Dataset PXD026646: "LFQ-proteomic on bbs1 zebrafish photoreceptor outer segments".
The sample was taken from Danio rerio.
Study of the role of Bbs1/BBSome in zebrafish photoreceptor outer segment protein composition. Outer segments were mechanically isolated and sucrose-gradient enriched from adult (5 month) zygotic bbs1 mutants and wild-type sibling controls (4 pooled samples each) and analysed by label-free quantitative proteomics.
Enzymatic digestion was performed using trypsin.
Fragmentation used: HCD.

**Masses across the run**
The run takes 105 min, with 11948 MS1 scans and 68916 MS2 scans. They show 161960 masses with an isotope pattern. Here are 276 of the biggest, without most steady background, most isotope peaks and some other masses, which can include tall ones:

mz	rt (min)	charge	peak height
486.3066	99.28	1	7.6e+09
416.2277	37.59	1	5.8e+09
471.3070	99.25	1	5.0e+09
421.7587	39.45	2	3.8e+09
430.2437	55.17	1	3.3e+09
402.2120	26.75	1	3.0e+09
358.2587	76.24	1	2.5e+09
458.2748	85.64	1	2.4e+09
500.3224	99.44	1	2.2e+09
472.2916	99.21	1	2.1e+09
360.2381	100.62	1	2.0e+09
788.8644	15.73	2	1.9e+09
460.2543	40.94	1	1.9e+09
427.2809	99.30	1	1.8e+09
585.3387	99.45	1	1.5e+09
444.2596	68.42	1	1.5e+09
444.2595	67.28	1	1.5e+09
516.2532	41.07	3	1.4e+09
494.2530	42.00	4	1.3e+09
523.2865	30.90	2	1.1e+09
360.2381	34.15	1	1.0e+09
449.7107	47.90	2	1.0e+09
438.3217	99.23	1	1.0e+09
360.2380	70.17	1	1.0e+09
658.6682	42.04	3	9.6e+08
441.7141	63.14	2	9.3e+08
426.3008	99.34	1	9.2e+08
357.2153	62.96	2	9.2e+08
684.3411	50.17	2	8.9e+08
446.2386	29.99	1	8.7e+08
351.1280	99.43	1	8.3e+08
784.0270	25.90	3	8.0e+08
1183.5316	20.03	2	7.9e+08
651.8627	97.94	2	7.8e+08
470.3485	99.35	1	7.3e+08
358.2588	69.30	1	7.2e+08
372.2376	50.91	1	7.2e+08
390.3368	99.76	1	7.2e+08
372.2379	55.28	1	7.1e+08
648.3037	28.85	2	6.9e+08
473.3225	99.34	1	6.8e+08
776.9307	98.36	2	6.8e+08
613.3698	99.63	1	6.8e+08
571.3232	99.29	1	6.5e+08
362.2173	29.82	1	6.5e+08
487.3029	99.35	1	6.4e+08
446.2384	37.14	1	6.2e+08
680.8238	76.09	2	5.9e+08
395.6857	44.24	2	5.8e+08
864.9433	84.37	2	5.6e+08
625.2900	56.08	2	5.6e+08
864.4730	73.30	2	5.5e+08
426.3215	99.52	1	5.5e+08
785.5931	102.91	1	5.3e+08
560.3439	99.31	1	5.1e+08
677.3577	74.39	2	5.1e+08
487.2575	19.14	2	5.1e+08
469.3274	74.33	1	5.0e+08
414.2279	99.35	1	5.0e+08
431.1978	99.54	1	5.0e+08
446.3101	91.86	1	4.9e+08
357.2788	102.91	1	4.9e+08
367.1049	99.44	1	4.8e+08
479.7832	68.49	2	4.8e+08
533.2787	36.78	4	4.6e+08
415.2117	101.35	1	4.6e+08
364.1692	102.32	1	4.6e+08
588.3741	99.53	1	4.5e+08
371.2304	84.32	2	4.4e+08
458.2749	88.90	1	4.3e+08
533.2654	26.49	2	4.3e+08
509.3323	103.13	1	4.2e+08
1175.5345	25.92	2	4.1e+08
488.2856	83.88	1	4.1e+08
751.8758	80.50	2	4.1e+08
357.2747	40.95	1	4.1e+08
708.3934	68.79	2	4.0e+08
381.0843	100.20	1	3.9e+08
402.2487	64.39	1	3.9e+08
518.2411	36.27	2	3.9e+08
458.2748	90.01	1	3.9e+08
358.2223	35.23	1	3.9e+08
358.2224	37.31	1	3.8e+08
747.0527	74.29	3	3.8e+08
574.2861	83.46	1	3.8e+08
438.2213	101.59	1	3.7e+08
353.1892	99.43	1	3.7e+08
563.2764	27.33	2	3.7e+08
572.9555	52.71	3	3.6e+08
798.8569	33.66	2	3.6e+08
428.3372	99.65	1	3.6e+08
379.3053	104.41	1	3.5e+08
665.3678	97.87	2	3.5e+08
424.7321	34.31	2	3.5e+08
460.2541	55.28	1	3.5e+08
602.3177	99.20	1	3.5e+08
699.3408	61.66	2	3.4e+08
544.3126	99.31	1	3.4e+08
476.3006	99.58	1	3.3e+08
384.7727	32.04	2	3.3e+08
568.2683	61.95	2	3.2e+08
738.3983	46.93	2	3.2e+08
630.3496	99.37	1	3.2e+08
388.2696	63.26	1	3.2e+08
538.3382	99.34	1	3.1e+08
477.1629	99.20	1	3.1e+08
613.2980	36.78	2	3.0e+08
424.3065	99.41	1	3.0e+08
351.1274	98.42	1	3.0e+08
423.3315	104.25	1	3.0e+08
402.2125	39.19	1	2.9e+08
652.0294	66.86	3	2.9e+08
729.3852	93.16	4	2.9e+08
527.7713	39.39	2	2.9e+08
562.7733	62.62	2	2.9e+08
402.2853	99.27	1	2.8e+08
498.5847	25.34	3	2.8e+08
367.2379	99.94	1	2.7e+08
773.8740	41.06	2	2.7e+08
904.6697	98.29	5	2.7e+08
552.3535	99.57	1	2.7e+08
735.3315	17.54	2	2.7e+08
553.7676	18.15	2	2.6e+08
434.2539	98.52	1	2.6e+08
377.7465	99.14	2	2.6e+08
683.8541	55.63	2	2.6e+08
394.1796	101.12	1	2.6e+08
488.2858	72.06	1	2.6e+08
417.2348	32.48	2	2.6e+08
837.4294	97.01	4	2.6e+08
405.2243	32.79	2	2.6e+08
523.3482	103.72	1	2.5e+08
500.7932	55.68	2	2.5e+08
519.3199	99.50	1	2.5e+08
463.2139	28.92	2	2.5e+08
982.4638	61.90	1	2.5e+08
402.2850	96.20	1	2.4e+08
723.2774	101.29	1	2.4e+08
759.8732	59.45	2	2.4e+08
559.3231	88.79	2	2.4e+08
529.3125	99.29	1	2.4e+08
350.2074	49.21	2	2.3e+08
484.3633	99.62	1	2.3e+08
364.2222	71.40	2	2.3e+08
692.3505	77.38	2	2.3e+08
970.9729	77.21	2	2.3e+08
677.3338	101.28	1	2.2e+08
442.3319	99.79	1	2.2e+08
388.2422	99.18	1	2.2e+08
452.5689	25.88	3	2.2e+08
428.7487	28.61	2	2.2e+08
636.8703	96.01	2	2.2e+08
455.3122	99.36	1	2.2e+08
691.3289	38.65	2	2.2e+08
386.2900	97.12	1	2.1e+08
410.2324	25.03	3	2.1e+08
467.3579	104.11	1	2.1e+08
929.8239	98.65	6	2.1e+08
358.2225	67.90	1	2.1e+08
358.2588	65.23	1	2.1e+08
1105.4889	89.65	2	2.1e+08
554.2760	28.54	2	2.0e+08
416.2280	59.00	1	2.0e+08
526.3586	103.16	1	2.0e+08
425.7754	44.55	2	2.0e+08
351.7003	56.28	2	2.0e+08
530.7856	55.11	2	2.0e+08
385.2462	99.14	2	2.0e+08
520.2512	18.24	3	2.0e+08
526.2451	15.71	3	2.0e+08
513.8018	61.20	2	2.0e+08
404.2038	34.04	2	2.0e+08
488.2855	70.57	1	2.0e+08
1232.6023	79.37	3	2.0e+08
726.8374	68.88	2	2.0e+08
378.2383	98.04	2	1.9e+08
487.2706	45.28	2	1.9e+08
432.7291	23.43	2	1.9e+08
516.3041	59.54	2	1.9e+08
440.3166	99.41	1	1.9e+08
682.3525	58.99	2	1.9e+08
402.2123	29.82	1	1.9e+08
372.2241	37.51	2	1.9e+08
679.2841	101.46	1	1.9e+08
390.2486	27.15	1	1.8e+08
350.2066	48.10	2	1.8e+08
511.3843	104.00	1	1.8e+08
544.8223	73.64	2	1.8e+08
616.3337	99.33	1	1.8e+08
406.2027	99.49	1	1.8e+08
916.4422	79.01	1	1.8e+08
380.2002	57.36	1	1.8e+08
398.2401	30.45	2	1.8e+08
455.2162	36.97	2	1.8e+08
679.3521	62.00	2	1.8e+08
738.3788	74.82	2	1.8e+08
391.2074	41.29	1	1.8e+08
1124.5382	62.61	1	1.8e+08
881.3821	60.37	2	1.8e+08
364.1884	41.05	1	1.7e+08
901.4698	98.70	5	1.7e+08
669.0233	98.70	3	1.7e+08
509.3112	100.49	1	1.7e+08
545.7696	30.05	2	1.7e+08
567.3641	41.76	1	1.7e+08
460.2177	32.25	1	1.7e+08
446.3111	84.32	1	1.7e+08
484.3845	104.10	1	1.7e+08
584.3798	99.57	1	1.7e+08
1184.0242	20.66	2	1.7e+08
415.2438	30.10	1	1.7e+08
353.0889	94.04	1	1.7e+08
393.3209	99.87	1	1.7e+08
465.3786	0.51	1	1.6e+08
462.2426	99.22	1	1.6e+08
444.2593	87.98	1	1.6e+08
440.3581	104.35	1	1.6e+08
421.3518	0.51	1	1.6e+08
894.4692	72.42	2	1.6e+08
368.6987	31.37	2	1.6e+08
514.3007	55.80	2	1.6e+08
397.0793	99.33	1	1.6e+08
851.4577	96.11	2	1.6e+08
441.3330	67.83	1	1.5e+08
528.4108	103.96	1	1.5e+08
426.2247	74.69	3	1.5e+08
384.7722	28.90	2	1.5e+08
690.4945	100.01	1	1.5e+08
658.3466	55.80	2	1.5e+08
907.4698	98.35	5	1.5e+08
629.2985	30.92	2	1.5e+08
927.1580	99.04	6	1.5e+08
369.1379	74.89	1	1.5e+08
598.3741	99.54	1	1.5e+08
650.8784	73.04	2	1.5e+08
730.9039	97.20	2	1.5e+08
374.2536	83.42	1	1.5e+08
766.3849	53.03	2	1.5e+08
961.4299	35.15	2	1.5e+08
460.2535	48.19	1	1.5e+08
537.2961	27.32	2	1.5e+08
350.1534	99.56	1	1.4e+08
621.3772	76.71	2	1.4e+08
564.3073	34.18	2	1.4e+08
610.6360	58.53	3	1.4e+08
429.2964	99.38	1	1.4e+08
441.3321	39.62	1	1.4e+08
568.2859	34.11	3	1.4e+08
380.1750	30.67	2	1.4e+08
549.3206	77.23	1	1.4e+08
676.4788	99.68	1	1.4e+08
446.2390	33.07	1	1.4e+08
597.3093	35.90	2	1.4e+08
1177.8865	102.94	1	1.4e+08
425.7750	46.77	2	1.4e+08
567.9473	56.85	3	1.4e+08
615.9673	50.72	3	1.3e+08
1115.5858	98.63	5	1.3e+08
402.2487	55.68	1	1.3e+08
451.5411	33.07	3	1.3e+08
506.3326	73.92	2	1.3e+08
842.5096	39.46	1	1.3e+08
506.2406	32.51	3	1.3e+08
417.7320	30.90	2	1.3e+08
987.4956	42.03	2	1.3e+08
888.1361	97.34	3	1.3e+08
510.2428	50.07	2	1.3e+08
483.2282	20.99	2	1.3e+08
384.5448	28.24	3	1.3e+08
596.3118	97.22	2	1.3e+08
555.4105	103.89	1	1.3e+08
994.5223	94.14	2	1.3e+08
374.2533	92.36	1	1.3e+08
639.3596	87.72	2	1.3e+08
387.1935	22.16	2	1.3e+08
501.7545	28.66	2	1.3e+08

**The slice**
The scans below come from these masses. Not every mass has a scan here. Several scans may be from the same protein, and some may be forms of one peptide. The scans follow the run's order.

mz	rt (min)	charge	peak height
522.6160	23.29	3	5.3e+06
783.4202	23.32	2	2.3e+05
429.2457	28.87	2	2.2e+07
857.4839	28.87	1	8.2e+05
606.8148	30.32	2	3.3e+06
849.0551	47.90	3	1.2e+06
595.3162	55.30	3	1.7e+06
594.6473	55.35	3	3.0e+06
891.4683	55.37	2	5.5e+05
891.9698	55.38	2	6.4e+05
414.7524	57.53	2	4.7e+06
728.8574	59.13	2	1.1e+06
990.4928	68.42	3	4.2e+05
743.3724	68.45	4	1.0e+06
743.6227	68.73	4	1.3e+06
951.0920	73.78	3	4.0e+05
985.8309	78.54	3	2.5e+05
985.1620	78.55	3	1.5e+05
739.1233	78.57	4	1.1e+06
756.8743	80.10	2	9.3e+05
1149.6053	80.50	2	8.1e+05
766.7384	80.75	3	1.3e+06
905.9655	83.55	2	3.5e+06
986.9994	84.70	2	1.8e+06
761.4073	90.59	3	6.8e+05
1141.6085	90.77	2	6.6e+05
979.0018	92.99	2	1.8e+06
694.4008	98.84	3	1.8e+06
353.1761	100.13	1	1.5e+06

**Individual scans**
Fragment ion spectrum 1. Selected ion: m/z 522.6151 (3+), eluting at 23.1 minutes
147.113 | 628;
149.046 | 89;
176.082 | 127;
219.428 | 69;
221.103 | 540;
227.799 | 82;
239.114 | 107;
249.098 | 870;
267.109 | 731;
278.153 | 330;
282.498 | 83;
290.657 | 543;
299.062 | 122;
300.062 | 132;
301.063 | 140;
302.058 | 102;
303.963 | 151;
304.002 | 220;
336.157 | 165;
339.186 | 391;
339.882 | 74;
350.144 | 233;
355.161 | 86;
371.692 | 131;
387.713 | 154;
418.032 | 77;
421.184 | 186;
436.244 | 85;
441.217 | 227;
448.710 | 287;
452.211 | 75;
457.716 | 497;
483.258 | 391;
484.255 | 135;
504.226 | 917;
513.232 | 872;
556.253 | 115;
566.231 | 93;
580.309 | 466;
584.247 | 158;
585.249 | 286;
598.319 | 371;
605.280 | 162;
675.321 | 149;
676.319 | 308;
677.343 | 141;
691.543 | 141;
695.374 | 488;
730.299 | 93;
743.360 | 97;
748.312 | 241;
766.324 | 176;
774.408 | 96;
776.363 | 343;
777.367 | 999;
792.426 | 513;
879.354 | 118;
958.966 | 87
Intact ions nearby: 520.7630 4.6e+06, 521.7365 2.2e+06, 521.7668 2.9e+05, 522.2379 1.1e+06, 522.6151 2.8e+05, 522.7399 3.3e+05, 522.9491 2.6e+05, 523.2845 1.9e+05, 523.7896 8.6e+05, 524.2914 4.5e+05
What it could be:
- KPGEAPPPPPPPEQK - 99%
Marked peaks:
m/z 147.113: y1
m/z 598.319: y5
m/z 695.374: y6
m/z 792.426: y7
m/z 483.258: b5
m/z 580.309: b6
m/z 290.657: b6++
m/z 339.186: b7++
m/z 774.408: b8
m/z 387.713: b8++
m/z 436.244: b9++
m/z 355.161: internal PEQ
m/z 452.211: internal PPEQ

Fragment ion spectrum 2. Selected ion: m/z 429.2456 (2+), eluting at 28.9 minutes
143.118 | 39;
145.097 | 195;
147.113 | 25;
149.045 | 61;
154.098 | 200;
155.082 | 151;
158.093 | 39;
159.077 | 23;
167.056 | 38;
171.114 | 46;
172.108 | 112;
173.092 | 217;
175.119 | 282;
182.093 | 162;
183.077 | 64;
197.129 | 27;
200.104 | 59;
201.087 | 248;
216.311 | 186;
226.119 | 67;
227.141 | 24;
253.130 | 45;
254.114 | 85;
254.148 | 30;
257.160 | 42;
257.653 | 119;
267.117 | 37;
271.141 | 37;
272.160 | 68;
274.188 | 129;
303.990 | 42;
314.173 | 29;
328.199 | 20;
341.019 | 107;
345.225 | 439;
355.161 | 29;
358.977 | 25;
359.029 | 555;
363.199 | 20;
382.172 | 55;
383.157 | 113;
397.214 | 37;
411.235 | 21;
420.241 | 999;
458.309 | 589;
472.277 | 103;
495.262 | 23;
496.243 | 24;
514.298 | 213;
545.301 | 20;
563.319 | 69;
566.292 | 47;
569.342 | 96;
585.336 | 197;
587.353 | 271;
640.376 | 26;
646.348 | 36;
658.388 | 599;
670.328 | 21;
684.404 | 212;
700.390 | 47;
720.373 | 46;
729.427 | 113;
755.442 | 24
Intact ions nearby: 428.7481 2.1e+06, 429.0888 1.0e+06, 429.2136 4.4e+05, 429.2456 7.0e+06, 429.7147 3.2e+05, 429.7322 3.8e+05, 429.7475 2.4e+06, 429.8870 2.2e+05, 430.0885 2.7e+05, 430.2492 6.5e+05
What it could be:
- QAAELAVR - 99%
Marked peaks:
m/z 175.119: y1
m/z 274.188: y2
m/z 345.225: y3
m/z 458.309: y4
m/z 587.353: y5
m/z 658.388: y6
m/z 729.427: y7
m/z 200.104: b2
m/z 271.141: b3
m/z 158.093: y1-NH3
m/z 257.160: y2-NH3
m/z 328.199: y3-NH3
m/z 569.342: y5-H2O
m/z 640.376: y6-H2O
m/z 182.093: b2-H2O
m/z 183.077: b2-NH3
m/z 253.130: b3-H2O
m/z 254.114: b3-NH3
m/z 382.172: b4-H2O
m/z 383.157: b4-NH3
m/z 495.262: b5-H2O
m/z 496.243: b5-NH3
m/z 566.292: b6-H2O
m/z 172.108: a2
m/z 420.241: parent-H2O++
m/z 143.118: internal AV-CO
m/z 171.114: internal AV
m/z 201.087: internal AE
m/z 314.173: internal AEL
Probably co-isolated: TAVAPIER (2+), giving b2 173.092, b3 272.160, y4 514.298, y5 585.336, y6 684.404, y7 755.442

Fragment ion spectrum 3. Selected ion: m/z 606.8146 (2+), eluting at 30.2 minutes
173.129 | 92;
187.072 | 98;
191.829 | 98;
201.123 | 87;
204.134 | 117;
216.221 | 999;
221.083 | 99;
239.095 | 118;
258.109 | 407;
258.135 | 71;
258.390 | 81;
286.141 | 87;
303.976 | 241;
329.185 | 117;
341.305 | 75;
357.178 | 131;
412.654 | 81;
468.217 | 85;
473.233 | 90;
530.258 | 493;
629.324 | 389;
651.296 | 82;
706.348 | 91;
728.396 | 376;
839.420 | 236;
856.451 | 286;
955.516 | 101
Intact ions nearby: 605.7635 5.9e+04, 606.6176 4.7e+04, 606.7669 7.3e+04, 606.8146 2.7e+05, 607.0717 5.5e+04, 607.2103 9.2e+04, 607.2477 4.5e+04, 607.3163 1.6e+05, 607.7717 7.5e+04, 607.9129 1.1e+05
What it could be:
- AGEVQVVGGPDGK - 99%
Marked peaks:
m/z 204.134: y2
m/z 473.233: y5
m/z 530.258: y6
m/z 629.324: y7
m/z 728.396: y8
m/z 856.451: y9
m/z 955.516: y10
m/z 258.109: b3
m/z 357.178: b4
m/z 839.420: y9-NH3
m/z 468.217: b5-NH3
m/z 187.072: internal GE
m/z 286.141: internal GEV

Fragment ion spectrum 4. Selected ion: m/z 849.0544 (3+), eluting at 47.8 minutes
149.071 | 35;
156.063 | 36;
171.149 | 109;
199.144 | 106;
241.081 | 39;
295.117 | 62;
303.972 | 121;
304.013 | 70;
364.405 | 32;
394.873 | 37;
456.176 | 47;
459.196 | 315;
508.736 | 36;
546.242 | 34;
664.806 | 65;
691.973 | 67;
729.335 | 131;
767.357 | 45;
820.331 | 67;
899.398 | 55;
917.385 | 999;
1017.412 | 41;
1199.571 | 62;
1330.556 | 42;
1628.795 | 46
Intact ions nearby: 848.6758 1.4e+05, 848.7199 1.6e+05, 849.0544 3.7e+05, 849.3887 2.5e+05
What it could be:
- VVDSESKPEDLEEAVPGGEDEEGK as its M+1 isotope - 90%
Marked peaks:
m/z 820.331: y8
m/z 917.385: y9
m/z 459.196: y9++
m/z 199.144: b2
m/z 1199.571: b11
m/z 729.335: b13++
m/z 171.149: a2

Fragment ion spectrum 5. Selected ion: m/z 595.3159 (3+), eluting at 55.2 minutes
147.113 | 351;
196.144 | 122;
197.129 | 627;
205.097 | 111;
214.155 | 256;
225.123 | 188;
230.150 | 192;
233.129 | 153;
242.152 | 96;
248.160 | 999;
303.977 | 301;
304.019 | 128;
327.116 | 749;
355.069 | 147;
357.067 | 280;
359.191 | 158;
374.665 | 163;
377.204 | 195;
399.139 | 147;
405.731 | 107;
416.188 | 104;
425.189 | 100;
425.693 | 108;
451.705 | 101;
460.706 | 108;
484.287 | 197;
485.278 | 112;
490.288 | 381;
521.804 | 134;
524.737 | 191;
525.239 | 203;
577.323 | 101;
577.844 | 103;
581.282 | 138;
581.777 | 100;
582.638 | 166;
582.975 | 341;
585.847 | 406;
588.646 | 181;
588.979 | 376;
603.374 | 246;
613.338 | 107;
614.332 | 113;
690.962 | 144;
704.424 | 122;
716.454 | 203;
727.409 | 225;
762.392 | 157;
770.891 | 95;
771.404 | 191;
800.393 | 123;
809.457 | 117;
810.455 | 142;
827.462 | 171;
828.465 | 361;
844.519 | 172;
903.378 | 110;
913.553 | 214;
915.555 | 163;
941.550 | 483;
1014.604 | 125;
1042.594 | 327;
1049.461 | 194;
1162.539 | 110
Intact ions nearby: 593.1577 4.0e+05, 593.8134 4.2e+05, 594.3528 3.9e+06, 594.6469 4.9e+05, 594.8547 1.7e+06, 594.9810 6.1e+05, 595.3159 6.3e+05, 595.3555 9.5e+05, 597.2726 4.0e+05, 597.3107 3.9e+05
What it could be:
- QLEEEHTAQIIIETK as its M+2 isotope - 99%
Marked peaks:
m/z 147.113: y1
m/z 248.160: y2
m/z 377.204: y3
m/z 490.288: y4
m/z 603.374: y5
m/z 716.454: y6
m/z 844.519: y7
m/z 915.555: y8
m/z 577.323: y10++
m/z 770.891: y13++
m/z 242.152: b2
m/z 230.150: y2-H2O
m/z 359.191: y3-H2O
m/z 762.392: y13-NH3++
m/z 225.123: b2-NH3
m/z 374.665: b6-H2O++
m/z 425.189: b7-H2O++
m/z 460.706: b8-H2O++
m/z 1049.461: b9-NH3
m/z 524.737: b9-H2O++
m/z 525.239: b9-NH3++
m/z 1162.539: b10-NH3
m/z 581.282: b10-H2O++
m/z 581.777: b10-NH3++
m/z 214.155: a2
m/z 588.646: parent-H2O+++
m/z 588.979: parent-NH3+++
m/z 425.693: b7-H2O++ M+1

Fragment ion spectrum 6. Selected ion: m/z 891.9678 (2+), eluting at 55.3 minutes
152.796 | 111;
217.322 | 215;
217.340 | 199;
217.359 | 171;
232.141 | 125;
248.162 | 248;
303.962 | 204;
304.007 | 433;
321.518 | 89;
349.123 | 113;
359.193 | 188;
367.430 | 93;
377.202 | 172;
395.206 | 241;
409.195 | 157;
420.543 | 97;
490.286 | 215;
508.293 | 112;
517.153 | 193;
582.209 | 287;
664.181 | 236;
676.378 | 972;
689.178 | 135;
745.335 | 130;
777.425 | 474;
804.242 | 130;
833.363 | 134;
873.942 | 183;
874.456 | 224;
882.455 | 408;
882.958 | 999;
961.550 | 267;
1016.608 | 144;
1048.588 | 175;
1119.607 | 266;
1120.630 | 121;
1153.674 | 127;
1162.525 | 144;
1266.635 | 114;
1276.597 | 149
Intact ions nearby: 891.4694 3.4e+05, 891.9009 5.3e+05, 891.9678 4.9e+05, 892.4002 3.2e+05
What it could be:
- QLEEEHTAQIIIETK as its M+1 isotope - 80%
Marked peaks:
m/z 248.162: y2
m/z 377.202: y3
m/z 490.286: y4
m/z 1016.608: y9
m/z 1153.674: y10
m/z 359.193: y3-H2O
m/z 1162.525: b10-NH3
m/z 882.455: parent-H2O++
m/z 882.958: parent-NH3++

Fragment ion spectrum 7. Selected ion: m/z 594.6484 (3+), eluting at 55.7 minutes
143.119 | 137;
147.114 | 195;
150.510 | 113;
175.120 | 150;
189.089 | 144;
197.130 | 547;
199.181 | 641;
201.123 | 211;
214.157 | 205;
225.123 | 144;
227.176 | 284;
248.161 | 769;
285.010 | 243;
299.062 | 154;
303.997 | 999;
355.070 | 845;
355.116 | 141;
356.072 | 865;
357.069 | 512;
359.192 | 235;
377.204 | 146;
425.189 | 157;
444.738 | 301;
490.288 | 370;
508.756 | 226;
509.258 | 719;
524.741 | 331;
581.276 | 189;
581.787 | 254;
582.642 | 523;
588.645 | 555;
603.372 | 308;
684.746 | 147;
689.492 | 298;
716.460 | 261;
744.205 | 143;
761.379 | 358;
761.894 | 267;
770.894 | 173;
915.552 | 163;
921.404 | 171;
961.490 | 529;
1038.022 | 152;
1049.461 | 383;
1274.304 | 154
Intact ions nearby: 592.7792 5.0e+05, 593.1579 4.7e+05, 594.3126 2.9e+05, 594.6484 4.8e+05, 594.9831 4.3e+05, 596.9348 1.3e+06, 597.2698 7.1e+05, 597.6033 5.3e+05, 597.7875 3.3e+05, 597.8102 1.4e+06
What it could be:
- QLEEEHTAQIIIETK - 99%
Marked peaks:
m/z 147.114: y1
m/z 248.161: y2
m/z 377.204: y3
m/z 490.288: y4
m/z 603.372: y5
m/z 716.460: y6
m/z 915.552: y8
m/z 770.894: y13++
m/z 359.192: y3-H2O
m/z 761.894: y13-H2O++
m/z 225.123: b2-NH3
m/z 425.189: b7-H2O++
m/z 921.404: b8-NH3
m/z 1049.461: b9-NH3
m/z 524.741: b9-H2O++
m/z 581.276: b10-H2O++
m/z 214.157: a2
m/z 588.645: parent-H2O+++

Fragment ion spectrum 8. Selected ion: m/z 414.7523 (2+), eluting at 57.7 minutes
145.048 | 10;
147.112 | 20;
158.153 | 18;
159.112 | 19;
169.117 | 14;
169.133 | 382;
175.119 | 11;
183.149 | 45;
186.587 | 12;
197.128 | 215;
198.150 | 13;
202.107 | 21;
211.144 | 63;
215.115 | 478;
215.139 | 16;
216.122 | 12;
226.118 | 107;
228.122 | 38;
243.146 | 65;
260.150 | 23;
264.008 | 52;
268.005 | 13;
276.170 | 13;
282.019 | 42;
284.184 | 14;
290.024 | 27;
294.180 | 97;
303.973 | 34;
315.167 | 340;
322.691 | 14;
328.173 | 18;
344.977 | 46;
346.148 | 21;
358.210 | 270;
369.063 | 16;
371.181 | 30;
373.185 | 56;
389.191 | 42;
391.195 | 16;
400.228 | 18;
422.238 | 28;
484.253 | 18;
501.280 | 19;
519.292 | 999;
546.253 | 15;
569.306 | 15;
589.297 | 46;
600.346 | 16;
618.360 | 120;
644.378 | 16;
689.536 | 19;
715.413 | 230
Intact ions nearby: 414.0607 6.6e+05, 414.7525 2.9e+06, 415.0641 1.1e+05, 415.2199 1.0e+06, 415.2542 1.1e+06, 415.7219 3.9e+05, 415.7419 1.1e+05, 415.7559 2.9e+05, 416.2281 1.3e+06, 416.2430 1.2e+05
What it could be:
- IPVPQFK - 99%
Marked peaks:
m/z 147.112: y1
m/z 294.180: y2
m/z 422.238: y3
m/z 519.292: y4
m/z 260.150: y4++
m/z 618.360: y5
m/z 715.413: y6
m/z 358.210: y6++
m/z 211.144: b2
m/z 276.170: y2-H2O
m/z 501.280: y4-H2O
m/z 183.149: a2
m/z 169.133: internal PV-CO
m/z 197.128: internal PV
m/z 226.118: internal PQ
m/z 373.185: internal PQF
m/z 569.306: internal PVPQF

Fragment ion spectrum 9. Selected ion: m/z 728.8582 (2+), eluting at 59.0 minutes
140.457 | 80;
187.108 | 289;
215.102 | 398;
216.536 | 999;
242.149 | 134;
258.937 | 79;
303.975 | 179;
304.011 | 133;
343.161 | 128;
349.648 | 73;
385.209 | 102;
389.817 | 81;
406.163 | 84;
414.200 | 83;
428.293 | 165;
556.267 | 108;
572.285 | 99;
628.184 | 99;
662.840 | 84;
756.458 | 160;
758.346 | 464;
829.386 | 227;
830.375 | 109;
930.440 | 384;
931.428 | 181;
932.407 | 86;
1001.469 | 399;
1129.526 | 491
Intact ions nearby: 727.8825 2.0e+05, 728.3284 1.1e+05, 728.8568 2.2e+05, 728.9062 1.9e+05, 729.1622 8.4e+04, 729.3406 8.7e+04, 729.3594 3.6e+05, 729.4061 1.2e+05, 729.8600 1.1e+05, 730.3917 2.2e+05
What it could be:
- DVIGAATAGEAYYR - 99%
Marked peaks:
m/z 572.285: y4
m/z 758.346: y6
m/z 829.386: y7
m/z 930.440: y8
m/z 1001.469: y9
m/z 1129.526: y11
m/z 215.102: b2
m/z 385.209: b4
m/z 556.267: y11-H2O++
m/z 187.108: a2
m/z 242.149: internal IGA

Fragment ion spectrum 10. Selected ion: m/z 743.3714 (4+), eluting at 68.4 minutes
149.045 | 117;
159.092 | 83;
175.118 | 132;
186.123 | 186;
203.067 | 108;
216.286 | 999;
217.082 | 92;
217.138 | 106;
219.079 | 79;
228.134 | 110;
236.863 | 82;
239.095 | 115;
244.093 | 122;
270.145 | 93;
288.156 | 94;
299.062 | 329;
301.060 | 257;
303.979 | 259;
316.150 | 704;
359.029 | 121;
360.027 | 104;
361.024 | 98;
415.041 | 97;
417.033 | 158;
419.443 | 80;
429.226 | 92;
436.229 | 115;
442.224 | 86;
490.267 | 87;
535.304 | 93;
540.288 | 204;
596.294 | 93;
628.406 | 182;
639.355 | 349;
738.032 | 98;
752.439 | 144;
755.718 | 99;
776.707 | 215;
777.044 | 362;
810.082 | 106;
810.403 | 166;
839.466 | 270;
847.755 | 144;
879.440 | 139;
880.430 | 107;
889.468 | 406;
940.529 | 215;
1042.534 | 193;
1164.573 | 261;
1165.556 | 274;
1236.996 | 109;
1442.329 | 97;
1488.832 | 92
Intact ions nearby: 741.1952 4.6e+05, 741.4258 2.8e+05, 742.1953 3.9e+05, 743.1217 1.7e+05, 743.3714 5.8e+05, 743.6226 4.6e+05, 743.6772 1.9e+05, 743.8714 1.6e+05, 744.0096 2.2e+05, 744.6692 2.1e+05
What it could be:
- SDLLNVDEGLERPM(+15.99)SAASQTSIVVHER as its M+1 isotope - 90%
Marked peaks:
m/z 175.118: y1
m/z 540.288: y4
m/z 639.355: y5
m/z 752.439: y6
m/z 839.466: y7
m/z 940.529: y8
m/z 1042.534: y19++
m/z 1164.573: y21++
m/z 776.707: y21+++
m/z 847.755: y23+++
m/z 203.067: b2
m/z 316.150: b3
m/z 288.156: a3
m/z 777.044: y21+++ M+1

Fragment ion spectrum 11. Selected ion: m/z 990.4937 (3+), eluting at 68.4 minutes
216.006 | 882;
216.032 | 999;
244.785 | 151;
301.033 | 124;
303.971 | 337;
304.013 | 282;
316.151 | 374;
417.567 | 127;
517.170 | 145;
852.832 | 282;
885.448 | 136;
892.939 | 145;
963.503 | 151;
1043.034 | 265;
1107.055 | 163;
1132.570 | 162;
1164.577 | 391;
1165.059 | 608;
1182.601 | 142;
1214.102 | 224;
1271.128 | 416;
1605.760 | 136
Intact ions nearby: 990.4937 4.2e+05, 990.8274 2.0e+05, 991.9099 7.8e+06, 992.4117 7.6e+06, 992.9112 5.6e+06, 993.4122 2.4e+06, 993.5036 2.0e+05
What it could be:
- SDLLNVDEGLERPM(+15.99)SAASQTSIVVHER - 60%
Marked peaks:
m/z 1107.055: y20++
m/z 1164.577: y21++
m/z 1214.102: y22++
m/z 1271.128: y23++
m/z 885.448: y24+++
m/z 316.151: b3
m/z 1132.570: y21-CH4SO++

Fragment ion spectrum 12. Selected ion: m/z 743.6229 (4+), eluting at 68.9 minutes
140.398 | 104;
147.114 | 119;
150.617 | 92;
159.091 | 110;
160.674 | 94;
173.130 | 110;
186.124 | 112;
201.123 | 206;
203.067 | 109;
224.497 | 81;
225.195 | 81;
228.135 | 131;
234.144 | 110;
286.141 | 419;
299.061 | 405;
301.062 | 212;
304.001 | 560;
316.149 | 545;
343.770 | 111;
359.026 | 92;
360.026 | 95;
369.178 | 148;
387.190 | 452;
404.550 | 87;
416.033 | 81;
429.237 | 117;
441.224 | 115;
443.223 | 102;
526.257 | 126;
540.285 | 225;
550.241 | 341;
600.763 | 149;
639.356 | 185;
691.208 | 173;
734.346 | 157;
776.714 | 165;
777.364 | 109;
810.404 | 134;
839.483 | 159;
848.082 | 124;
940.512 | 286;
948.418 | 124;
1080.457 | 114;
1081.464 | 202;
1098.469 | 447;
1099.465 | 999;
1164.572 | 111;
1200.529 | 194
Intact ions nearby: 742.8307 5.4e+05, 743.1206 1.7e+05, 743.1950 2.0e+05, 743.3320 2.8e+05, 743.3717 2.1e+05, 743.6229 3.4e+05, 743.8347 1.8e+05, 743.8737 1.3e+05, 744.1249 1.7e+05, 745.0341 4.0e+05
What it could be:
- SDLLNVDEGLERPM(+15.99)SAASQTSIVVHER as its M+2 isotope - 90%
Marked peaks:
m/z 441.224: y3
m/z 540.285: y4
m/z 639.356: y5
m/z 839.483: y7
m/z 940.512: y8
m/z 1164.572: y21++
m/z 776.714: y21+++
m/z 203.067: b2
m/z 316.149: b3
m/z 429.237: b4
m/z 526.257: b5-NH3

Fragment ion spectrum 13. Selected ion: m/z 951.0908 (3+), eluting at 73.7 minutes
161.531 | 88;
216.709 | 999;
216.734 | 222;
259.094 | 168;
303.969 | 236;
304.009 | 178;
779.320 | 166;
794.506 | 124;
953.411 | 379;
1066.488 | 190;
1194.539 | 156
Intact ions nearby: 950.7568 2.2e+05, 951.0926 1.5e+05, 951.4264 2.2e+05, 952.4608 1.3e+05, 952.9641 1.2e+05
What it could be:
- EAEEKPVEEEEEEVQIYEFM(+15.99)GYK as its M+1 isotope - 60%
Marked peaks:
m/z 953.411: y7
m/z 1066.488: y8
m/z 1194.539: y9
m/z 779.320: b13++

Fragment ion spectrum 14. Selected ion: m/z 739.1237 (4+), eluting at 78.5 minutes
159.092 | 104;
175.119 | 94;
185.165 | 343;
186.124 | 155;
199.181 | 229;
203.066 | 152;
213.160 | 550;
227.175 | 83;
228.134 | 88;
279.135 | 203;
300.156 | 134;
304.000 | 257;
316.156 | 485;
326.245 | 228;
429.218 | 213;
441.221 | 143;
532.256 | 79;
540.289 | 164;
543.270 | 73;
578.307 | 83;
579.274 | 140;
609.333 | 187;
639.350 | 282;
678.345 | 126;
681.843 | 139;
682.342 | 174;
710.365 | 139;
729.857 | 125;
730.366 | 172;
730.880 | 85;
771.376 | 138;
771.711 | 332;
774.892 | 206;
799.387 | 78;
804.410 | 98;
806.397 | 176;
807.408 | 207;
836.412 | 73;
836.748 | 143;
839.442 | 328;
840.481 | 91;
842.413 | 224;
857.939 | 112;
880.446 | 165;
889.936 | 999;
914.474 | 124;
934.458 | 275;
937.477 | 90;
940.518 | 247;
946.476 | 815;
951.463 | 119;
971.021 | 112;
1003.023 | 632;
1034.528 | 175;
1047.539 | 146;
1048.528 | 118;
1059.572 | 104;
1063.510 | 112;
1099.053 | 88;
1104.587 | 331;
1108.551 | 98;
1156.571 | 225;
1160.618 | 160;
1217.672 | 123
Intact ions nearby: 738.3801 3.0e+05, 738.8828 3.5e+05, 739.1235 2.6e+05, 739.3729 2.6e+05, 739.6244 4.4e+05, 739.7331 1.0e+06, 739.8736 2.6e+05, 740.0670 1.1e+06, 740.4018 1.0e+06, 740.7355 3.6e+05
What it could be:
- SDLLNVDEGLERPMSAASQTSIVVHER - 99%
Marked peaks:
m/z 175.119: y1
m/z 441.221: y3
m/z 540.289: y4
m/z 639.350: y5
m/z 940.518: y8
m/z 578.307: y10++
m/z 1034.528: y19++
m/z 1099.053: y20++
m/z 1156.571: y21++
m/z 771.376: y21+++
m/z 804.410: y22+++
m/z 842.413: y23+++
m/z 203.066: b2
m/z 316.156: b3
m/z 543.270: b5
m/z 934.458: b18-H2O++
m/z 300.156: internal EGL
m/z 771.711: y21+++ M+1
Probably co-isolated: WELLQQVDTSTR (2+), giving y5 579.274, y6 678.345, y7 806.397, y9 1047.539, y10 1160.618

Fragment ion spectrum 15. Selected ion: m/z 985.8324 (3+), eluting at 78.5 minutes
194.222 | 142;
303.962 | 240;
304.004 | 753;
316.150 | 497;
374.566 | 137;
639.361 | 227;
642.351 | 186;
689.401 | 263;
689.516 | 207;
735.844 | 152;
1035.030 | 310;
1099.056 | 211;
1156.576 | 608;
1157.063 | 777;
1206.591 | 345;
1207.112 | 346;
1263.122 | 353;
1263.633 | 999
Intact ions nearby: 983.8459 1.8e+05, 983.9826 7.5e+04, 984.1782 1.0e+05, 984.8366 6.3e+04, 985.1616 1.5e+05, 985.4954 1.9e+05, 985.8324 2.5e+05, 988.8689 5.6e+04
What it could be:
- SDLLNVDEGLERPMSAASQTSIVVHER as its M+2 isotope - 60%
Marked peaks:
m/z 639.361: y5
m/z 1099.056: y20++
m/z 1156.576: y21++
m/z 1263.122: y23++
m/z 316.150: b3
m/z 642.351: b6
m/z 1263.633: y23++ M+1

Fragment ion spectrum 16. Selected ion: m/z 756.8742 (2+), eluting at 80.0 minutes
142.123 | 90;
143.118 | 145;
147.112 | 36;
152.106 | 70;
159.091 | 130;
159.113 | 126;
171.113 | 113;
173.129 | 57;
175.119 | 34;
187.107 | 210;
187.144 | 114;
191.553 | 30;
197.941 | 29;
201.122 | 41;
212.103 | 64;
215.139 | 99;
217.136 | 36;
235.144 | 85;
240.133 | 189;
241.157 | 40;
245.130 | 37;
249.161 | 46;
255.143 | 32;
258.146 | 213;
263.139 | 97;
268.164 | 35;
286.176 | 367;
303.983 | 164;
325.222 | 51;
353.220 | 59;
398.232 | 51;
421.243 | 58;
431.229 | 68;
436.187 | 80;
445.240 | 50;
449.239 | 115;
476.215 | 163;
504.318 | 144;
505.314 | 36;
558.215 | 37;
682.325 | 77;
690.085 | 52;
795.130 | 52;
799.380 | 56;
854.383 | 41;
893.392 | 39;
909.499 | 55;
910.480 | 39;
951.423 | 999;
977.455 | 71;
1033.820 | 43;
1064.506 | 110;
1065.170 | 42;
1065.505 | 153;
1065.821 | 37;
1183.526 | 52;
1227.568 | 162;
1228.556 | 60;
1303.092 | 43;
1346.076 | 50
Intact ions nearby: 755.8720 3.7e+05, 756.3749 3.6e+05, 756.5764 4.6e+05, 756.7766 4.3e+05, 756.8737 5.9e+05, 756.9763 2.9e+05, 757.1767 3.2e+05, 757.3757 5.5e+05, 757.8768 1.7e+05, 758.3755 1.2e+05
What it could be:
- SVVYLPGDFVC(+57.02)EK - 99%
Marked peaks:
m/z 147.112: y1
m/z 436.187: y3
m/z 682.325: y5
m/z 951.423: y8
m/z 476.215: y8++
m/z 1064.506: y9
m/z 1227.568: y10
m/z 187.107: b2
m/z 286.176: b3
m/z 449.239: b4
m/z 258.146: y2-H2O
m/z 268.164: b3-H2O
m/z 431.229: b4-H2O
m/z 159.113: a2
m/z 421.243: a4
m/z 235.144: internal VY-CO
m/z 263.139: internal VY

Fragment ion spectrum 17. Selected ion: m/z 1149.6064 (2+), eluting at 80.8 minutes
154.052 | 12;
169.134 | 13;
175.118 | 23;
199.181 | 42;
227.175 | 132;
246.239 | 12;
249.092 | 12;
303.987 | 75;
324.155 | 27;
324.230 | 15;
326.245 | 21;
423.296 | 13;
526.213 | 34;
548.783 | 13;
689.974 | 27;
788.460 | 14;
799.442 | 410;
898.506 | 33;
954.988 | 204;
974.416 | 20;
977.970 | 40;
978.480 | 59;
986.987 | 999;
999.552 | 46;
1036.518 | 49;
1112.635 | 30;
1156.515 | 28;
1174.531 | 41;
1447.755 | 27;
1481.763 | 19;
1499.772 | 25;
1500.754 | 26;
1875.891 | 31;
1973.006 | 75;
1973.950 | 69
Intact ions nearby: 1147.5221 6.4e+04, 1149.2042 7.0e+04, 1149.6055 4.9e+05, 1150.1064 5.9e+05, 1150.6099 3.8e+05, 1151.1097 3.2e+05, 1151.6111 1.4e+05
What it could be:
- IIVPPESDSM(+15.99)TLTVPGANLTAR - 90%
Marked peaks:
m/z 175.118: y1
m/z 799.442: y8
m/z 898.506: y9
m/z 999.552: y10
m/z 1112.635: y11
m/z 1447.755: y14
m/z 1875.891: y18
m/z 986.987: y19++
m/z 1036.518: y20++
m/z 227.175: b2
m/z 326.245: b3
m/z 423.296: b4
m/z 1499.772: b14
m/z 954.988: y19-CH4SO++
m/z 977.970: y19-H2O++
m/z 978.480: y19-NH3++
m/z 1481.763: b14-H2O
m/z 199.181: a2
m/z 249.092: internal M(+15.99)T
m/z 324.155: internal PPE
m/z 526.213: internal PPESD

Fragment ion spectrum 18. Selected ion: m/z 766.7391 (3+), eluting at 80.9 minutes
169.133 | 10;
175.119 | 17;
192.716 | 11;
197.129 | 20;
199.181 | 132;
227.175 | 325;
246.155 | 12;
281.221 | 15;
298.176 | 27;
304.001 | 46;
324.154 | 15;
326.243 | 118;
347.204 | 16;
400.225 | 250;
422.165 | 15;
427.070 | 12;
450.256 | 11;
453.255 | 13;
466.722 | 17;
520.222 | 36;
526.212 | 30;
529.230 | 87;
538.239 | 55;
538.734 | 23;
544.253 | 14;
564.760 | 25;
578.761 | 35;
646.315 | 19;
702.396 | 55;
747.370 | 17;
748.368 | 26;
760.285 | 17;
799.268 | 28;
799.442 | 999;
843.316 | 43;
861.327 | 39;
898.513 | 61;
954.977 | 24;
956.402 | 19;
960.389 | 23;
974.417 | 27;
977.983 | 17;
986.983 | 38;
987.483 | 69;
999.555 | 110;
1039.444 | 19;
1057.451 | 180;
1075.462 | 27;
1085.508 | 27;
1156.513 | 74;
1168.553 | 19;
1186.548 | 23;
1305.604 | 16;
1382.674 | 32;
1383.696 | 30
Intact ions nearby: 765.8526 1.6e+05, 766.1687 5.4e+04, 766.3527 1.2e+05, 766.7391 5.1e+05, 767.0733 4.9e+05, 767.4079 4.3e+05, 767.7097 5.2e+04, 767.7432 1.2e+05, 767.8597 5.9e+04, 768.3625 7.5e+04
Same neutral mass as scan 17, in a different charge state and at about the same time. Shared peaks include scan 17's b2, b3, y1, y8, y9, y10 and y19++.
What it could be:
- IIVPPESDSM(+15.99)TLTVPGANLTAR - 99%
Marked peaks:
m/z 175.119: y1
m/z 246.155: y2
m/z 347.204: y3
m/z 702.396: y7
m/z 799.442: y8
m/z 400.225: y8++
m/z 898.513: y9
m/z 999.555: y10
m/z 986.983: y19++
m/z 227.175: b2
m/z 326.243: b3
m/z 1085.508: b10
m/z 977.983: y19-H2O++
m/z 1168.553: b11-H2O
m/z 1382.674: b13-H2O
m/z 199.181: a2
m/z 169.133: internal VP-CO
m/z 197.129: internal VP
m/z 298.176: internal TVP
m/z 324.154: internal PPE
m/z 526.212: internal PPESD
m/z 987.483: y19++ M+1

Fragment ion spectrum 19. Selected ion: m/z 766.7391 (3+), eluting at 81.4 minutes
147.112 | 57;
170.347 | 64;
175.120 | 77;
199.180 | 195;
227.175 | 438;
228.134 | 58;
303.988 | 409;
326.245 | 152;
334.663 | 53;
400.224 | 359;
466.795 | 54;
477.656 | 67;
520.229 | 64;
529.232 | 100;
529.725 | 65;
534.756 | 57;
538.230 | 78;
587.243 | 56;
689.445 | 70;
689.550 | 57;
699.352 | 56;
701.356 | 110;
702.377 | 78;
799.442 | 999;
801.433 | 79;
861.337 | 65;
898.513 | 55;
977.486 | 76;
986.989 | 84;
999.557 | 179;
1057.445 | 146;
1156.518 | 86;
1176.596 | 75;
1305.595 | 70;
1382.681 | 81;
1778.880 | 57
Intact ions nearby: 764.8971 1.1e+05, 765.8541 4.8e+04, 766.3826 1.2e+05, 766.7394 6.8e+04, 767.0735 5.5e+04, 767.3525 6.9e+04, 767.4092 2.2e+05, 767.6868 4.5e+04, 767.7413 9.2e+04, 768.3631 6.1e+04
Same precursor as scan 18. Recurring here: scan 18's b2, b3, y1, y8, y8++, y9, y10 and y19++.
What it could be:
- IIVPPESDSM(+15.99)TLTVPGANLTAR - 90%
Marked peaks:
m/z 175.120: y1
m/z 799.442: y8
m/z 400.224: y8++
m/z 898.513: y9
m/z 999.557: y10
m/z 1778.880: y17
m/z 986.989: y19++
m/z 227.175: b2
m/z 326.245: b3
m/z 1382.681: b13-H2O
m/z 199.180: a2
m/z 228.134: internal NL

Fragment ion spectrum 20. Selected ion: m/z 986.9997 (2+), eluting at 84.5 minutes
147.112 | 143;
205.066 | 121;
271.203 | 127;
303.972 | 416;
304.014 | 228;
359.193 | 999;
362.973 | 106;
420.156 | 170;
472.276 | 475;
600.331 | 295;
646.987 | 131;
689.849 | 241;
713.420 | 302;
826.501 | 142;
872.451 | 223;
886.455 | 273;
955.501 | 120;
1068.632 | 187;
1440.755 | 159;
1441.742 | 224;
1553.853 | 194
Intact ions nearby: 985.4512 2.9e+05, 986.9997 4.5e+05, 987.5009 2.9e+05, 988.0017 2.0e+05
What it could be:
- SQGM(+15.99)LDEQELLIQLPDK - 99%
Marked peaks:
m/z 147.112: y1
m/z 359.193: y3
m/z 472.276: y4
m/z 600.331: y5
m/z 713.420: y6
m/z 826.501: y7
m/z 1068.632: y9
m/z 1440.755: y12
m/z 1553.853: y13
m/z 420.156: b4
m/z 205.066: internal GM(+15.99)

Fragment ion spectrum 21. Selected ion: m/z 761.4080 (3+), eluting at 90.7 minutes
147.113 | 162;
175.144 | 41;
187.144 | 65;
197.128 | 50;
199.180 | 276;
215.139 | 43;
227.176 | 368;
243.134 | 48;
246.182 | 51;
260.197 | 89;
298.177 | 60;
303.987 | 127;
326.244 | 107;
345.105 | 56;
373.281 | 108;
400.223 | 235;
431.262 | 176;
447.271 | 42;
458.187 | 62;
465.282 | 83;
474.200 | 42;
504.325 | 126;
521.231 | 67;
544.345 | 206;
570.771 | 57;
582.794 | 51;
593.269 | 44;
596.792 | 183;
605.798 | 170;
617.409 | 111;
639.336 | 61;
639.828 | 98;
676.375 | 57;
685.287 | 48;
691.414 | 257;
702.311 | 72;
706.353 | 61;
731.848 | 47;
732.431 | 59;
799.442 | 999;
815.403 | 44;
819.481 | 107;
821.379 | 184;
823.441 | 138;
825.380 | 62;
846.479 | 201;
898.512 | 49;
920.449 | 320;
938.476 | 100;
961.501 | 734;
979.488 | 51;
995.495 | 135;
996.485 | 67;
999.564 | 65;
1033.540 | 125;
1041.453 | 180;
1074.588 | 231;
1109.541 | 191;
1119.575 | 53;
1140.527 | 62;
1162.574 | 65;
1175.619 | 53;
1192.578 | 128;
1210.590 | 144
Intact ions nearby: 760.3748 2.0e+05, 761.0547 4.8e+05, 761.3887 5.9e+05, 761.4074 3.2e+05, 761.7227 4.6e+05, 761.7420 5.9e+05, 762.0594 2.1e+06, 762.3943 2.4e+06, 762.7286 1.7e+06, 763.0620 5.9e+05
Relative to scan 18, the neutral mass is about 15.99 Da lighter. Recurring here: scan 18's b2, b3, y8, y8++, y9 and y10.
What it could be:
- IIVPPESDSMTLTVPGANLTAR - 90%
Marked peaks:
m/z 799.442: y8
m/z 400.223: y8++
m/z 898.512: y9
m/z 999.564: y10
m/z 227.176: b2
m/z 326.244: b3
m/z 938.476: b9
m/z 199.180: a2
m/z 298.177: internal TVP

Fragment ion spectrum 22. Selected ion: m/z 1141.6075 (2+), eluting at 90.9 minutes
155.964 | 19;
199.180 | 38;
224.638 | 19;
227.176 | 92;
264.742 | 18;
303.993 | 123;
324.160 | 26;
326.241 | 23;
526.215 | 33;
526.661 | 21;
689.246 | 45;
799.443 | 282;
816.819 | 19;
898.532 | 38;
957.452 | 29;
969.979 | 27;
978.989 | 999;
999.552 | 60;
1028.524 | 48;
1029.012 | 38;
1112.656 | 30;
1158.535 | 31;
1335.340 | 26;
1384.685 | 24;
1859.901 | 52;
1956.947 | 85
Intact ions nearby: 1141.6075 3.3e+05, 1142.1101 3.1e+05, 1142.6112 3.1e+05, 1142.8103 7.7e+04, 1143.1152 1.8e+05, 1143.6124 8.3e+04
Same neutral mass as scan 21, at another charge and at about the same time. Shared peaks include that scan's b2, b3, y8 and y10.
What it could be:
- IIVPPESDSMTLTVPGANLTAR - 90%
Marked peaks:
m/z 799.443: y8
m/z 999.552: y10
m/z 1112.656: y11
m/z 1859.901: y18
m/z 1956.947: y19
m/z 978.989: y19++
m/z 1028.524: y20++
m/z 227.176: b2
m/z 326.241: b3
m/z 1384.685: b13
m/z 969.979: y19-H2O++
m/z 199.180: a2
m/z 526.215: internal PPESD

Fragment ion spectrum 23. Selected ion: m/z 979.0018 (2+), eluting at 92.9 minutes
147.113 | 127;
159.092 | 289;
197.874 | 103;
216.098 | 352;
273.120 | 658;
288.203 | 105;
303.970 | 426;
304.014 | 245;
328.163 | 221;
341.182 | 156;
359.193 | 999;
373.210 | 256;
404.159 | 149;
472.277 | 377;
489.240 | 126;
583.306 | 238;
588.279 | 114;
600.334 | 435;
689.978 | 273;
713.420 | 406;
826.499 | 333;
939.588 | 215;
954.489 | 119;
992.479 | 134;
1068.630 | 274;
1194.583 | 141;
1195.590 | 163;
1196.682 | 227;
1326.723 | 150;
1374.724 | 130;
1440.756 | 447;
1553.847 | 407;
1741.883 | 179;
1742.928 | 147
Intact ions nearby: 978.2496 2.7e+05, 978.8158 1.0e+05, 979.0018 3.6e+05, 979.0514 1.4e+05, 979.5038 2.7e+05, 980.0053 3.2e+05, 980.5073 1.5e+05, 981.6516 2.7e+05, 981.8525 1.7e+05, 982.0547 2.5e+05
Relative to scan 20, this peptide measures about 16.00 Da lighter. Recurring here: that scan's y3, y4, y5, y6, y7, y9, y12 and y13. Shifted by that mass: that scan's b4 to 404.159.
What it could be:
- SQGMLDEQELLIQLPDK - 99%
Marked peaks:
m/z 147.113: y1
m/z 359.193: y3
m/z 472.277: y4
m/z 600.334: y5
m/z 713.420: y6
m/z 826.499: y7
m/z 939.588: y8
m/z 1068.630: y9
m/z 1196.682: y10
m/z 1440.756: y12
m/z 1553.847: y13
m/z 1741.883: y15
m/z 216.098: b2
m/z 273.120: b3
m/z 404.159: b4
m/z 341.182: y3-H2O
m/z 583.306: y5-NH3

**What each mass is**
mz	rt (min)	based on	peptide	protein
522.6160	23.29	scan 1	KPGEAPPPPPPPEQK	cngb1a
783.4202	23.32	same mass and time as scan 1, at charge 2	KPGEAPPPPPPPEQK	cngb1a
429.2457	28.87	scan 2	QAAELAVR	cngb1a
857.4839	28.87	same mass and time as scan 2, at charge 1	QAAELAVR	cngb1a
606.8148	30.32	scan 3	AGEVQVVGGPDGK	cngb1a
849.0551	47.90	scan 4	VVDSESKPEDLEEAVPGGEDEEGK as its M+1 isotope	cngb1a
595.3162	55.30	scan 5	QLEEEHTAQIIIETK as its M+2 isotope	cngb1a
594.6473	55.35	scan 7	QLEEEHTAQIIIETK	cngb1a
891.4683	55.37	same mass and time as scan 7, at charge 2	QLEEEHTAQIIIETK	cngb1a
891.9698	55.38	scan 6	QLEEEHTAQIIIETK as its M+1 isotope (uncertain)	cngb1a, if the peptide is right
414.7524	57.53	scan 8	IPVPQFK	cngb1a
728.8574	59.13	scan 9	DVIGAATAGEAYYR	cngb1a
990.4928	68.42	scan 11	SDLLNVDEGLERPM(+15.99)SAASQTSIVVHER (uncertain)	cngb1a, if the peptide is right
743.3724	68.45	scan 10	SDLLNVDEGLERPM(+15.99)SAASQTSIVVHER as its M+1 isotope	cngb1a
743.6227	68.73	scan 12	SDLLNVDEGLERPM(+15.99)SAASQTSIVVHER as its M+2 isotope	cngb1a
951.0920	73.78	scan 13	EAEEKPVEEEEEEVQIYEFM(+15.99)GYK as its M+1 isotope (uncertain)	cngb1a, if the peptide is right
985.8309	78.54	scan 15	SDLLNVDEGLERPMSAASQTSIVVHER as its M+2 isotope (uncertain)	cngb1a, if the peptide is right
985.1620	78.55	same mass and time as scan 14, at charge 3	SDLLNVDEGLERPMSAASQTSIVVHER	cngb1a
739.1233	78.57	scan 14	SDLLNVDEGLERPMSAASQTSIVVHER	cngb1a
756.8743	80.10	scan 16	SVVYLPGDFVC(+57.02)EK	cngb1a
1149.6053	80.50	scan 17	IIVPPESDSM(+15.99)TLTVPGANLTAR	cngb1a
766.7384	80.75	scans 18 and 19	IIVPPESDSM(+15.99)TLTVPGANLTAR	cngb1a
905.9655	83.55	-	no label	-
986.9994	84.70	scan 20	SQGM(+15.99)LDEQELLIQLPDK	cngb1a
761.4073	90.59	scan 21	IIVPPESDSMTLTVPGANLTAR	cngb1a
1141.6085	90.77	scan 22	IIVPPESDSMTLTVPGANLTAR	cngb1a
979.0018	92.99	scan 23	SQGMLDEQELLIQLPDK	cngb1a
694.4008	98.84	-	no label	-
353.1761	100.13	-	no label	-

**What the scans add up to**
- Scans 1, 2, 3, 4, 5, 7, 8, 9, 10, 12, 14, 16, 17, 18, 19, 20, 21, 22 and 23: 11 peptides of Uncharacterized protein cngb1a isoform X2 (cngb1a, A0AB32TCB0). These scans cover residues 418-440, 546-567, 570-593, 599-625, 662-676, 701-707, 960-973, 1006-1022, 1059-1071 and 1083-1095 of its 1301 residues. Scans 6, 11, 13 and 15 may belong here too.